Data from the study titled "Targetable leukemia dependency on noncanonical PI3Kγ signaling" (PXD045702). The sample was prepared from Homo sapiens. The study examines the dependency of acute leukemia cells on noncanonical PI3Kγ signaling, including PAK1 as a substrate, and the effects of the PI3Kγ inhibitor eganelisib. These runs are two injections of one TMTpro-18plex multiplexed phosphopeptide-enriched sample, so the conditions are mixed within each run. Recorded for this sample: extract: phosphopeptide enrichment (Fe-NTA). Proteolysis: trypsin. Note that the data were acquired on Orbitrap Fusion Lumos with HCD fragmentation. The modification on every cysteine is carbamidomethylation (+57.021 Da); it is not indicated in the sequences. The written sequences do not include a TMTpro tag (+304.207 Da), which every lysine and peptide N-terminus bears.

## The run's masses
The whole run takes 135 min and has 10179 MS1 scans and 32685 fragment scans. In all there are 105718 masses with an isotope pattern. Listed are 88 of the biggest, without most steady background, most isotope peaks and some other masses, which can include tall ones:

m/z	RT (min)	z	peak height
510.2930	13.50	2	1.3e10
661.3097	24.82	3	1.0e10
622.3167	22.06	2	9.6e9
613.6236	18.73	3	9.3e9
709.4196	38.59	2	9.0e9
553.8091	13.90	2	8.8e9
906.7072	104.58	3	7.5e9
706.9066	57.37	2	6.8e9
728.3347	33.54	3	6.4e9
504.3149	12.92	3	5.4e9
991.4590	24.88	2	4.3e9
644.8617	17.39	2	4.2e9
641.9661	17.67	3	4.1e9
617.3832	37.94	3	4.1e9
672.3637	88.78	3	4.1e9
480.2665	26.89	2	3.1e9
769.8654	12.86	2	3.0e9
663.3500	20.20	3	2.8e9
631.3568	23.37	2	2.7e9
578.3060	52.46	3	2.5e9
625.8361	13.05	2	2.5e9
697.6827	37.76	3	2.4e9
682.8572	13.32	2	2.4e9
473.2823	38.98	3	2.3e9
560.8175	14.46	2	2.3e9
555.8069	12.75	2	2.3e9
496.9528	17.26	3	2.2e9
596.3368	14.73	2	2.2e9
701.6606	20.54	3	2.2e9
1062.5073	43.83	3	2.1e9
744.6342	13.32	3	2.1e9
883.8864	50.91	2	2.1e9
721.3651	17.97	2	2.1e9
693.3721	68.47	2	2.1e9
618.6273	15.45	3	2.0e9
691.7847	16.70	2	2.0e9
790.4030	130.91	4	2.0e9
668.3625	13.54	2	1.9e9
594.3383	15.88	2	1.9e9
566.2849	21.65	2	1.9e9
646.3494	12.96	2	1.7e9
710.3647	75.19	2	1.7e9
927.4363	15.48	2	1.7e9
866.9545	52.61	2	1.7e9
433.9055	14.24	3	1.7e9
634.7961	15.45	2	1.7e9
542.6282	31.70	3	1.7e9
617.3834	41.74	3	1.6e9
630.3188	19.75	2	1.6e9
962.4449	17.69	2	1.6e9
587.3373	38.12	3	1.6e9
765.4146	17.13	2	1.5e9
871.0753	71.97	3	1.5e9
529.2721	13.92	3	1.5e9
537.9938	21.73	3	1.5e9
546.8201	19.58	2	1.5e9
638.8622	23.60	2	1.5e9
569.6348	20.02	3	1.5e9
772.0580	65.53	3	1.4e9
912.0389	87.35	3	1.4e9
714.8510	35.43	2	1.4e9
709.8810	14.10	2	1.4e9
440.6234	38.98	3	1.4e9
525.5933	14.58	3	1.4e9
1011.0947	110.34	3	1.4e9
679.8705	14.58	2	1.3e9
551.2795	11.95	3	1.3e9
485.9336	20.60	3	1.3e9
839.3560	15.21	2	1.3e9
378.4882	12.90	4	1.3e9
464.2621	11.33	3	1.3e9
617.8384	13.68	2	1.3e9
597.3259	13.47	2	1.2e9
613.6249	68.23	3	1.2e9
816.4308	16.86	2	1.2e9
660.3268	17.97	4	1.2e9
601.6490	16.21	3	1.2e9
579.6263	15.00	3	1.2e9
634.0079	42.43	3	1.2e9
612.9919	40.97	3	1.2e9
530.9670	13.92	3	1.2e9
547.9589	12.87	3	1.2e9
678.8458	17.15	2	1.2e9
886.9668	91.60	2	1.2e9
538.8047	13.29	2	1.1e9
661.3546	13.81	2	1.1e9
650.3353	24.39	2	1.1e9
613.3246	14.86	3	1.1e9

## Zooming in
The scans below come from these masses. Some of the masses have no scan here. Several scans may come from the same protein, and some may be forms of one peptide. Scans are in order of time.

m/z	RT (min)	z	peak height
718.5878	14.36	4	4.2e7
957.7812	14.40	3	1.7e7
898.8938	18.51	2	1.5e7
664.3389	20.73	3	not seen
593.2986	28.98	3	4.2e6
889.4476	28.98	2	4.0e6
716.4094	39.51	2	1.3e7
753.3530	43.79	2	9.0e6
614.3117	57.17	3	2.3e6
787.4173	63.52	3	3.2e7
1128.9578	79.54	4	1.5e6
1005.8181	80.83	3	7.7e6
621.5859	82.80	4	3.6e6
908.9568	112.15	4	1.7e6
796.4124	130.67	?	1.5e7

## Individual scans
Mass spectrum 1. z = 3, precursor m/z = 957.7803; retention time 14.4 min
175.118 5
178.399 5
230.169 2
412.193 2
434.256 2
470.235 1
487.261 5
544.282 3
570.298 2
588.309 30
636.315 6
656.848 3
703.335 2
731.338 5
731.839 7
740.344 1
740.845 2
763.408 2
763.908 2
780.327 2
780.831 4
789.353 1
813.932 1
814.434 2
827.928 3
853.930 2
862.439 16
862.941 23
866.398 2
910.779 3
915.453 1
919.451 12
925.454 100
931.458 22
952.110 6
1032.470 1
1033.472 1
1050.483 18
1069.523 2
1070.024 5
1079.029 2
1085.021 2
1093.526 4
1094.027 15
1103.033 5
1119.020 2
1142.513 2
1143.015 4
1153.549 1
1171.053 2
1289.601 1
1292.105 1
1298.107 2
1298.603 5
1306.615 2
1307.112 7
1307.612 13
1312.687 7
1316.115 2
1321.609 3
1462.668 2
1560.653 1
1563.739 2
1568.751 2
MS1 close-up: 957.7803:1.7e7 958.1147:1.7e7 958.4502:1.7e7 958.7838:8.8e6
Matches:
#1 ESDKEDGRES(+79.97)PSYDTPSQR, 0.99
Source protein: Sodium bicarbonate cotransporter 3 (SLC4A7, Q9Y6M7)
Ion assignments:
  175.118 y_1
  434.256 b_1
  470.235 y_4-NH3
  487.261 y_4
  570.298 y_5-H2O
  588.309 y_5
  636.315 b_3
  656.848 b_6 2+
  703.335 y_6
  731.338 y_13-H3PO4 2+
  731.839 y_13-H3PO4 2+ M+1
  763.408 b_8 2+
  763.908 b_8 2+ M+1
  780.327 y_13 2+
  780.831 y_13 2+ M+1
  827.928 b_9 2+
  862.439 b_10-H3PO4 2+
  862.941 b_10-H3PO4 2+ M+1
  866.398 y_7
  952.110 prec-NH3 3+
  1032.470 y_9-H2O
  1033.472 y_9-H2O M+1
  1050.483 y_9
  1069.523 y_16-H3PO4 2+
  1093.526 b_14-H3PO4 2+
  1142.513 b_14 2+
  1312.687 b_6

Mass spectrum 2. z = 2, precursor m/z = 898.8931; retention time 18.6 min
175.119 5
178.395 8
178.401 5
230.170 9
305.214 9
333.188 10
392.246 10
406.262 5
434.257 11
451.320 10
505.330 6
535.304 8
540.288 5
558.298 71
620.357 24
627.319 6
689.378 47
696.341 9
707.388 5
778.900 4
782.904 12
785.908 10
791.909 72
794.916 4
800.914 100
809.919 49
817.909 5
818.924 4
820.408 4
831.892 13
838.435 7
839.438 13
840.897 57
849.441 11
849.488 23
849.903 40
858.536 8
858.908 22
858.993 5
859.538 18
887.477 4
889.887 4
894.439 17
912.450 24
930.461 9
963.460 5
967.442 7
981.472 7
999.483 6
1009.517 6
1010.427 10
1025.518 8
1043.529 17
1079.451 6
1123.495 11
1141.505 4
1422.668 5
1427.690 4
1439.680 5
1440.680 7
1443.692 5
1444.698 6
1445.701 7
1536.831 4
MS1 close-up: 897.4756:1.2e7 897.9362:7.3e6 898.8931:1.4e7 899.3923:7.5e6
Matches:
#1 SLDS(+79.97)PTSS(+79.97)PGAGTR, 0.98
Source protein: GEM-interacting protein (GMIP, Q9P107)
Ion assignments:
  175.119 y_1
  305.214 cleaved tag
  333.188 y_3
  392.246 b_1
  505.330 b_2
  540.288 y_6-H2O
  558.298 y_6
  620.357 b_3
  627.319 y_7-H3PO4
  689.378 b_4-H3PO4
  849.903 prec-H3PO4 2+
  887.477 b_6-H3PO4
  889.887 prec-H2O 2+
  912.450 y_10-H3PO4
  967.442 b_6-H2O
  1010.427 y_10
  1079.451 y_11-H3PO4
  1141.505 b_8-H3PO4

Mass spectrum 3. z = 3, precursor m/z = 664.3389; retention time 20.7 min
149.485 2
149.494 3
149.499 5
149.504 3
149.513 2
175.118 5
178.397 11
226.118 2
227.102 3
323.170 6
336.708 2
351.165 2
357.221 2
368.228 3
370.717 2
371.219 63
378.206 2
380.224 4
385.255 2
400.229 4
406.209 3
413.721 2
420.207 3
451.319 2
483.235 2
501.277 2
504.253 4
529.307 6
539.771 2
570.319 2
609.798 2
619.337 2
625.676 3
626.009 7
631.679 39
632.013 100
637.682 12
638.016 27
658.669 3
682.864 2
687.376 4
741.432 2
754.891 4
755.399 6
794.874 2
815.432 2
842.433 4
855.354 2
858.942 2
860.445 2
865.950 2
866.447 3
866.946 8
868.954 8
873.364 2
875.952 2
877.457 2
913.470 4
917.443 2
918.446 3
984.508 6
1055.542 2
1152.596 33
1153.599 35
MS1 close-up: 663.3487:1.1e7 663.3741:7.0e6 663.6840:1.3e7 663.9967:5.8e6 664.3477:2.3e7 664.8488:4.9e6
Matches:
#1 GRGPS(+79.97)PAAASPEGSPLR, 0.99
Source protein: GEM-interacting protein (GMIP, Q9P107)
Ion assignments:
  175.118 y_1
  227.102 internal-PE
  336.708 b_4 2+
  368.228 y_3-NH3
  371.219 b_5-H3PO4 2+
  378.206 y_7 2+
  385.255 y_3
  420.207 b_5 2+
  504.253 b_7 2+
  529.307 y_5
  539.771 b_8 2+
  609.798 b_10-H2O 2+
  631.679 prec-H3PO4 3+
  682.864 b_12-H3PO4 2+
  741.432 b_5-H3PO4
  754.891 b_14-H3PO4 2+
  755.399 y_7
  794.874 b_14-H2O 2+
  842.433 y_8
  913.470 y_9
  918.446 b_6-H2O
  984.508 y_10
  1055.542 y_11
  1152.596 y_12
  1153.599 y_12 M+1

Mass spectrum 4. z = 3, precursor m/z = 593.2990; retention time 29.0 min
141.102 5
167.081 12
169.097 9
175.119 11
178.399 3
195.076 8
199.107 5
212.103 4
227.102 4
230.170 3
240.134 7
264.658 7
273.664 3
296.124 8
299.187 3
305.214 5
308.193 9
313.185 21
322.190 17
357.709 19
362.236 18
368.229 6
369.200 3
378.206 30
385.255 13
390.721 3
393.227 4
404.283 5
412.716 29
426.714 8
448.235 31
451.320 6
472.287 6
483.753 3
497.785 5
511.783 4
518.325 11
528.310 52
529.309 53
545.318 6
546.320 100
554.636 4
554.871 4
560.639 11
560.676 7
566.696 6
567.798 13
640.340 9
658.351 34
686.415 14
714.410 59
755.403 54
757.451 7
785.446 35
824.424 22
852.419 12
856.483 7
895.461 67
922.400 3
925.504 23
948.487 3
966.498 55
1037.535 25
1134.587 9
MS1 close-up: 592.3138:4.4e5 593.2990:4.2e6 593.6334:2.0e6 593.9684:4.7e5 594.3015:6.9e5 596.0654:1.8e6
Compared with scan 3, the neutral mass is about 213.12 Da lighter. Shared peaks include that scan's y_1, y_3, y_5, y_7 and y_7 2+.
Matches:
#1 GPSPAAAS(+79.97)PEGSPLR, 0.99
Source protein: GEM-interacting protein (GMIP, Q9P107)
Ion assignments:
  141.102 internal-PA-CO
  169.097 internal-PA
  175.119 y_1
  199.107 internal-PE-CO
  227.102 internal-PE
  240.134 internal-PAA
  305.214 cleaved tag
  362.236 b_1
  368.229 y_3-NH3
  369.200 y_7-H2O 2+
  378.206 y_7 2+
  385.255 y_3
  412.716 y_8-H3PO4 2+
  448.235 y_9-H3PO4 2+
  472.287 y_4
  483.753 y_10-H3PO4 2+
  518.325 a_3
  528.310 b_3-H2O
  529.309 y_5
  546.320 b_3
  560.639 prec-H3PO4 3+
  567.798 y_12-H3PO4 2+
  640.340 y_6-H2O
  658.351 y_6
  686.415 a_5
  714.410 b_5
  755.403 y_7
  757.451 a_6
  785.446 b_6
  824.424 y_8-H3PO4
  856.483 b_7
  895.461 y_9-H3PO4
  922.400 y_8
  925.504 b_8-H3PO4
  966.498 y_10-H3PO4
  1037.535 y_11-H3PO4
  1134.587 y_12-H3PO4

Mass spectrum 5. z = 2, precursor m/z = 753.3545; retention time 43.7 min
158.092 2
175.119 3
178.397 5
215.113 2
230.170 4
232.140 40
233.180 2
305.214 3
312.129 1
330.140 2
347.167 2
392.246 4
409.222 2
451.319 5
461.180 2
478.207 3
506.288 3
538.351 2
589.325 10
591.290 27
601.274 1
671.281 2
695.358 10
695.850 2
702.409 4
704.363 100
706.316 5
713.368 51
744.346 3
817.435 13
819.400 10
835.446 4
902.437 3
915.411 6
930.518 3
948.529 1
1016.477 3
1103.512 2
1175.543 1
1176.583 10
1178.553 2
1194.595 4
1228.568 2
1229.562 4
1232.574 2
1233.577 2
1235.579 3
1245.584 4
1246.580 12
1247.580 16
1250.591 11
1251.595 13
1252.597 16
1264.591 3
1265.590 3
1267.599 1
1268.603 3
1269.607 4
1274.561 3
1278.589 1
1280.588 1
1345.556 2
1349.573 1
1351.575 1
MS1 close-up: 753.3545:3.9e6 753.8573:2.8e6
Matches:
#1 SNT(+79.97)LDIMDGR, 0.99
Source protein: Protein furry homolog-like (FRYL, O94915)
Ion assignments:
  158.092 y_1-NH3
  175.119 y_1
  215.113 y_2-NH3
  232.140 y_2
  305.214 cleaved tag
  330.140 y_3-NH3
  347.167 y_3
  392.246 b_1
  461.180 y_4-NH3
  478.207 y_4
  506.288 b_2
  589.325 b_3-H3PO4
  591.290 y_5
  702.409 b_4-H3PO4
  704.363 prec-H3PO4 2+
  706.316 y_6
  744.346 prec-H2O 2+
  817.435 b_5-H3PO4
  819.400 y_7
  902.437 y_8-H3PO4
  915.411 b_5
  930.518 b_6-H3PO4
  1016.477 y_9-H3PO4
  1176.583 b_8-H3PO4
  1274.561 b_8

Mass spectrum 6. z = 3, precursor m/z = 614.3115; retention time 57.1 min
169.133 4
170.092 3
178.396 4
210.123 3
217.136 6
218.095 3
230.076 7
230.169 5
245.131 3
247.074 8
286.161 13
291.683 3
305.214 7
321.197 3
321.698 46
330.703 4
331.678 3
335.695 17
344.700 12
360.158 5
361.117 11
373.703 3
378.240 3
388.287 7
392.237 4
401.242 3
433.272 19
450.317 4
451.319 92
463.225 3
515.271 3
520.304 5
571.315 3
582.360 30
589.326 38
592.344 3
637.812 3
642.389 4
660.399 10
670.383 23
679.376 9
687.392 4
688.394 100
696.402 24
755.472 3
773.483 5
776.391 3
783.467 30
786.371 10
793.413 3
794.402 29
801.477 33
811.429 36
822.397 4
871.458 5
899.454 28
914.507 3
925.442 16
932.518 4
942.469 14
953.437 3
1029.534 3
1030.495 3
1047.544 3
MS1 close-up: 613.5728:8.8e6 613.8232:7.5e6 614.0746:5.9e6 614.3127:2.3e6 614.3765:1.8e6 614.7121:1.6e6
Matches:
#1 QSS(+79.97)VLMDNMK, 0.98
Source protein: Centromere protein H (CENPH, Q9H3R5)
Ion assignments:
  217.136 internal-LM-CO
  230.076 internal-DN
  245.131 internal-LM
  247.074 internal-MD
  291.683 y_2 2+
  305.214 cleaved tag
  360.158 internal-LMD
  361.117 internal-MDN
  433.272 b_1
  451.319 y_1
  463.225 y_5-NH3 2+
  520.304 b_2
  582.360 y_2
  589.326 b_3-H3PO4
  679.376 y_3-NH3
  688.394 b_4-H3PO4
  696.402 y_3
  786.371 b_4
  793.413 y_4-H2O
  794.402 y_4-NH3
  801.477 b_5-H3PO4
  811.429 y_4
  871.458 a_5
  899.454 b_5
  925.442 y_5-NH3
  932.518 b_6-H3PO4
  942.469 y_5
  1030.495 b_6
  1047.544 b_7-H3PO4

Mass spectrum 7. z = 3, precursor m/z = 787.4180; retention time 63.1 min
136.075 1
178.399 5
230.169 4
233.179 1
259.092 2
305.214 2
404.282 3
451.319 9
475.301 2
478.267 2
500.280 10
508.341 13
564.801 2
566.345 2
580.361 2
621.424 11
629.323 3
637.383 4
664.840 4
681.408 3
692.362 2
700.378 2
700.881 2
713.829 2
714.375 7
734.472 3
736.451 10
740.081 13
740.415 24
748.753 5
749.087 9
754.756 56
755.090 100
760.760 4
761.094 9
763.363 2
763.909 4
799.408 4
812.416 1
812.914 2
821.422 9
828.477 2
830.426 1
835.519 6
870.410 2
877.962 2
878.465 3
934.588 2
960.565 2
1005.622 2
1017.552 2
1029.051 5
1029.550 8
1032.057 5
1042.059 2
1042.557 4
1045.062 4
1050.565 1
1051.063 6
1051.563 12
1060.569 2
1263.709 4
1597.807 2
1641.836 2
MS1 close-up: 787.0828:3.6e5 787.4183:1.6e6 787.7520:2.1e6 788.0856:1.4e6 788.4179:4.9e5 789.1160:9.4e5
Matches:
#1 VTS(+79.97)RGPDEEAVVDLGK, 0.60
#2 VT(+79.97)SRGPDEEAVVDLGK, 0.35
The doubt is over which residue is modified.
Source protein: a variant or close relative of Sodium bicarbonate cotransporter 3 (SLC4A7, Q9Y6M7)
Ion assignments for the leading candidate:
  305.214 cleaved tag
  404.282 b_1
  451.319 y_1
  500.280 b_7-H3PO4 2+
  508.341 y_2
  564.801 b_8-H3PO4 2+
  621.424 y_3
  629.323 b_9-H3PO4 2+
  664.840 b_10-H3PO4 2+
  713.829 b_10 2+
  714.375 b_11-H3PO4 2+
  736.451 y_4
  754.756 prec-H3PO4 3+
  755.090 prec-H3PO4 3+ M+1
  763.363 b_11 2+
  763.909 b_12-H3PO4 2+
  821.422 b_13-H3PO4 2+
  835.519 y_5
  870.410 b_13 2+
  877.962 b_14-H3PO4 2+
  878.465 b_14-H3PO4 2+ M+1
  934.588 y_6
  1005.622 y_7
  1263.709 y_9
  1641.836 b_13-H3PO4

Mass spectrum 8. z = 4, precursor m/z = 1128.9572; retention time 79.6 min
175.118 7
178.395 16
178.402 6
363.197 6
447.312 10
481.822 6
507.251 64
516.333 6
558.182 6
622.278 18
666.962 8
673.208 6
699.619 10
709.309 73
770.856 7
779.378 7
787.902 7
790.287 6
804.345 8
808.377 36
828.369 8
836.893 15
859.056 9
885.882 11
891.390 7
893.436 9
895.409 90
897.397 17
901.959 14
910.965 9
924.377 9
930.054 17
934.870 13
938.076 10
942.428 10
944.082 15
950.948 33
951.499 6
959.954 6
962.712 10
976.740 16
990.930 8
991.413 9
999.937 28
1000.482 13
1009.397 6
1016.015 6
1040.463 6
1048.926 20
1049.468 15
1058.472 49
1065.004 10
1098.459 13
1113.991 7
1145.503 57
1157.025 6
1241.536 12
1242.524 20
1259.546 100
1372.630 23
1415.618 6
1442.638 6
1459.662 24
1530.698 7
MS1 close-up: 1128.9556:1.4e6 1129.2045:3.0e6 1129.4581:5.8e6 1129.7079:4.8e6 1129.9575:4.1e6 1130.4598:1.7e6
Matches: none found

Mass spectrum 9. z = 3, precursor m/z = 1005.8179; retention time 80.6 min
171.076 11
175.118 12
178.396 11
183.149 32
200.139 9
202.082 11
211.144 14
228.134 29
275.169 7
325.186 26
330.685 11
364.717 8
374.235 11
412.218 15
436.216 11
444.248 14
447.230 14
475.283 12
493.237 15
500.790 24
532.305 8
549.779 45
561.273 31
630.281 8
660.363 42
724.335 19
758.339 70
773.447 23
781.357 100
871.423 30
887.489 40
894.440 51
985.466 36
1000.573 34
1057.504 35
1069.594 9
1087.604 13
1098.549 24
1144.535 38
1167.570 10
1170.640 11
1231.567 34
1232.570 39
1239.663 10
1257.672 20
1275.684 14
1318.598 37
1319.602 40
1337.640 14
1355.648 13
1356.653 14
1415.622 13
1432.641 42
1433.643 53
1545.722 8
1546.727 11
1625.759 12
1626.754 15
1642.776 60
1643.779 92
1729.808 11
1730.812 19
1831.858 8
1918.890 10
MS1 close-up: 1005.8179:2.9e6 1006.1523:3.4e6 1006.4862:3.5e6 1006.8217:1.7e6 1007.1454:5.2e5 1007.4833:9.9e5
Matches:
#1 S(+79.97)TGQLNLSTSPINSSSYLGYNSNAR, 0.90
#2 ST(+79.97)GQLNLSTSPINSSSYLGYNSNAR, 0.10
The doubt is over which residue is modified.
Source protein: Protein furry homolog-like (FRYL, O94915)
Ion assignments for the leading candidate:
  175.118 y_1
  183.149 internal-PI-CO
  200.139 internal-LN-CO
  202.082 internal-NS
  211.144 internal-PI
  228.134 internal-LN
  325.186 internal-PIN
  412.218 internal-SPIN
  447.230 y_4
  475.283 b_2-H3PO4
  532.305 b_3-H3PO4
  561.273 y_5
  630.281 b_3
  660.363 b_4-H3PO4
  724.335 y_6
  758.339 b_4
  773.447 b_5-H3PO4
  781.357 y_7
  871.423 b_5
  887.489 b_6-H3PO4
  894.440 y_8
  985.466 b_6
  1000.573 b_7-H3PO4
  1057.504 y_9
  1087.604 b_8-H3PO4
  1098.549 b_7
  1144.535 y_10
  1167.570 b_8-H2O
  1231.567 y_11
  1232.570 y_11 M+1
  1275.684 b_10-H3PO4
  1318.598 y_12
  1319.602 y_12 M+1
  1355.648 b_10-H2O
  1356.653 b_10-H2O M+1
  1415.622 y_13-NH3
  1432.641 y_13
  1433.643 y_13 M+1
  1545.722 y_14
  1546.727 y_14 M+1
  1625.759 y_15-NH3
  1626.754 y_15-NH3 M+1
  1642.776 y_15
  1643.779 y_15 M+1
  1729.808 y_16
  1730.812 y_16 M+1

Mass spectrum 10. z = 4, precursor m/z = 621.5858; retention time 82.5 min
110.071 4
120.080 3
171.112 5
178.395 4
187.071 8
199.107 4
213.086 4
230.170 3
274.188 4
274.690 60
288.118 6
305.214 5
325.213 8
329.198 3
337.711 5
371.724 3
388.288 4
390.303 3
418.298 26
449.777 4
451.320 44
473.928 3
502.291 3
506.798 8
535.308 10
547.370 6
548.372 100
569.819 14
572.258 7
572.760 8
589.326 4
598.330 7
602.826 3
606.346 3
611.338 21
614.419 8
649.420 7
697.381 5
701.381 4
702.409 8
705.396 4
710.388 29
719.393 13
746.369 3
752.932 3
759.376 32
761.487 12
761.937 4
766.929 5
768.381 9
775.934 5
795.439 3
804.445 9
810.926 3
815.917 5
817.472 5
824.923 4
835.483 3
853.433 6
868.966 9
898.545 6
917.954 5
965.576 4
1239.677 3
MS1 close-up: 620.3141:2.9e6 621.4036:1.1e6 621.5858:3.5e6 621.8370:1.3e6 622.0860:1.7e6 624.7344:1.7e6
Matches:
#1 IPVFHNGS(+79.97)TPTLGETPK, 0.85
#2 IPVFHNGST(+79.97)PTLGETPK, 0.10
The doubt is over which residue is modified.
Source protein: Sodium bicarbonate cotransporter 3 (SLC4A7, Q9Y6M7)
Ion assignments for the leading candidate:
  110.071 imm. H
  120.080 imm. F
  171.112 internal-LG
  187.071 internal-GE
  199.107 internal-TP
  274.690 y_2 2+
  288.118 internal-GET
  305.214 cleaved tag
  325.213 y_3 2+
  390.303 a_1
  418.298 b_1
  449.777 b_5 2+
  451.320 y_1
  506.798 b_6 2+
  535.308 b_7 2+
  548.372 y_2
  569.819 b_8-H3PO4 2+
  614.419 b_3
  649.420 y_3
  719.393 b_11-H3PO4 2+
  759.376 b_11-H2O 2+
  761.487 b_4
  768.381 b_11 2+
  775.934 b_12-H3PO4 2+
  804.445 b_13-H3PO4 2+
  815.917 b_12-H2O 2+
  817.472 y_5-H2O
  824.923 b_12 2+
  835.483 y_5
  853.433 b_13 2+
  868.966 b_14-H3PO4 2+
  898.545 b_5
  917.954 b_14 2+
  1239.677 b_9-H3PO4

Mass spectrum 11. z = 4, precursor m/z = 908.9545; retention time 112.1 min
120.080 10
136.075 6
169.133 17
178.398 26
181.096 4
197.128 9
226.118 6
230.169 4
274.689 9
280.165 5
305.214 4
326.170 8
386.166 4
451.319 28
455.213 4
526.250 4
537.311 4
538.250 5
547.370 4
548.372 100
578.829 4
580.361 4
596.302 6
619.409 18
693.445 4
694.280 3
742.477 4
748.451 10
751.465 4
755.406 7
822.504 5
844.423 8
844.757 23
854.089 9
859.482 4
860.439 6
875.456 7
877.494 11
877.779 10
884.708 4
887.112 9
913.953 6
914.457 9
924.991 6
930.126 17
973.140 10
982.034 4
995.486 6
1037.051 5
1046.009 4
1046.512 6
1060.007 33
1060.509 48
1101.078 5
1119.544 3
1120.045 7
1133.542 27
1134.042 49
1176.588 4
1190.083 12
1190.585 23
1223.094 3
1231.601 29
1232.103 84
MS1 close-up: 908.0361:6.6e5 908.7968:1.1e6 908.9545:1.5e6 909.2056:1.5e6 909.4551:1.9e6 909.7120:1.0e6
Matches:
#1 ATFMVGSYGPRPEEYEFLT(+79.97)PVEEAPK, 0.90
Source protein: Rho GDP-dissociation inhibitor 2 (ARHGDIB, P52566)
Ion assignments:
  120.080 imm. F
  136.075 imm. Y
  274.689 y_2 2+
  305.214 cleaved tag
  326.170 internal-PVE
  451.319 y_1
  455.213 internal-PVEE
  526.250 internal-PVEEA
  537.311 y_7 2+
  548.372 y_2
  578.829 y_8-H3PO4 2+
  619.409 y_3
  748.451 y_4
  755.406 b_4
  859.482 y_5-H2O
  877.494 y_5
  913.953 b_14 2+
  914.457 b_14 2+ M+1
  995.486 b_15 2+
  1060.007 b_16 2+
  1060.509 b_16 2+ M+1
  1133.542 b_17 2+
  1134.042 b_17 2+ M+1
  1190.083 b_18 2+
  1190.585 b_18 2+ M+1
  1231.601 b_19-H3PO4 2+

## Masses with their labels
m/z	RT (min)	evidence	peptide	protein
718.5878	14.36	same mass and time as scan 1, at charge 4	ESDKEDGRES(+79.97)PSYDTPSQR	SLC4A7
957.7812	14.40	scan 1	ESDKEDGRES(+79.97)PSYDTPSQR	SLC4A7
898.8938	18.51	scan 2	SLDS(+79.97)PTSS(+79.97)PGAGTR	GMIP
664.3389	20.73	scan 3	GRGPS(+79.97)PAAASPEGSPLR	GMIP
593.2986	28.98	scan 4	GPSPAAAS(+79.97)PEGSPLR	GMIP
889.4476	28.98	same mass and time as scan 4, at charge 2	GPSPAAAS(+79.97)PEGSPLR	GMIP
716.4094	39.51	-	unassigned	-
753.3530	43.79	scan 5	SNT(+79.97)LDIMDGR	FRYL
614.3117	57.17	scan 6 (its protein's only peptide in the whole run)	QSS(+79.97)VLMDNMK	CENPH (rests on one peptide)
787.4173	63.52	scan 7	VTS(+79.97)RGPDEEAVVDLGK (site uncertain)	a variant or close relative of SLC4A7
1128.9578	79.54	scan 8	unassigned	-
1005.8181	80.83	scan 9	S(+79.97)TGQLNLSTSPINSSSYLGYNSNAR (site uncertain)	FRYL
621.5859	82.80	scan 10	IPVFHNGS(+79.97)TPTLGETPK (site uncertain)	SLC4A7
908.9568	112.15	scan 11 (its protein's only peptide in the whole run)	ATFMVGSYGPRPEEYEFLT(+79.97)PVEEAPK	ARHGDIB (rests on one peptide)
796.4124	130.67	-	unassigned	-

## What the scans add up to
- Scans 1, 7 and 10: 3 peptides of Sodium bicarbonate cotransporter 3 (SLC4A7, Q9Y6M7) or of its close relatives.
- Scans 2, 3 and 4: 3 peptides of GEM-interacting protein (GMIP, Q9P107). These scans cover residues 434-447 and 910-926 of its 970 residues.
- Scans 5 and 9: 2 peptides of Protein furry homolog-like (FRYL, O94915). These scans cover residues 1914-1938 and 1957-1966 of its 3013 residues.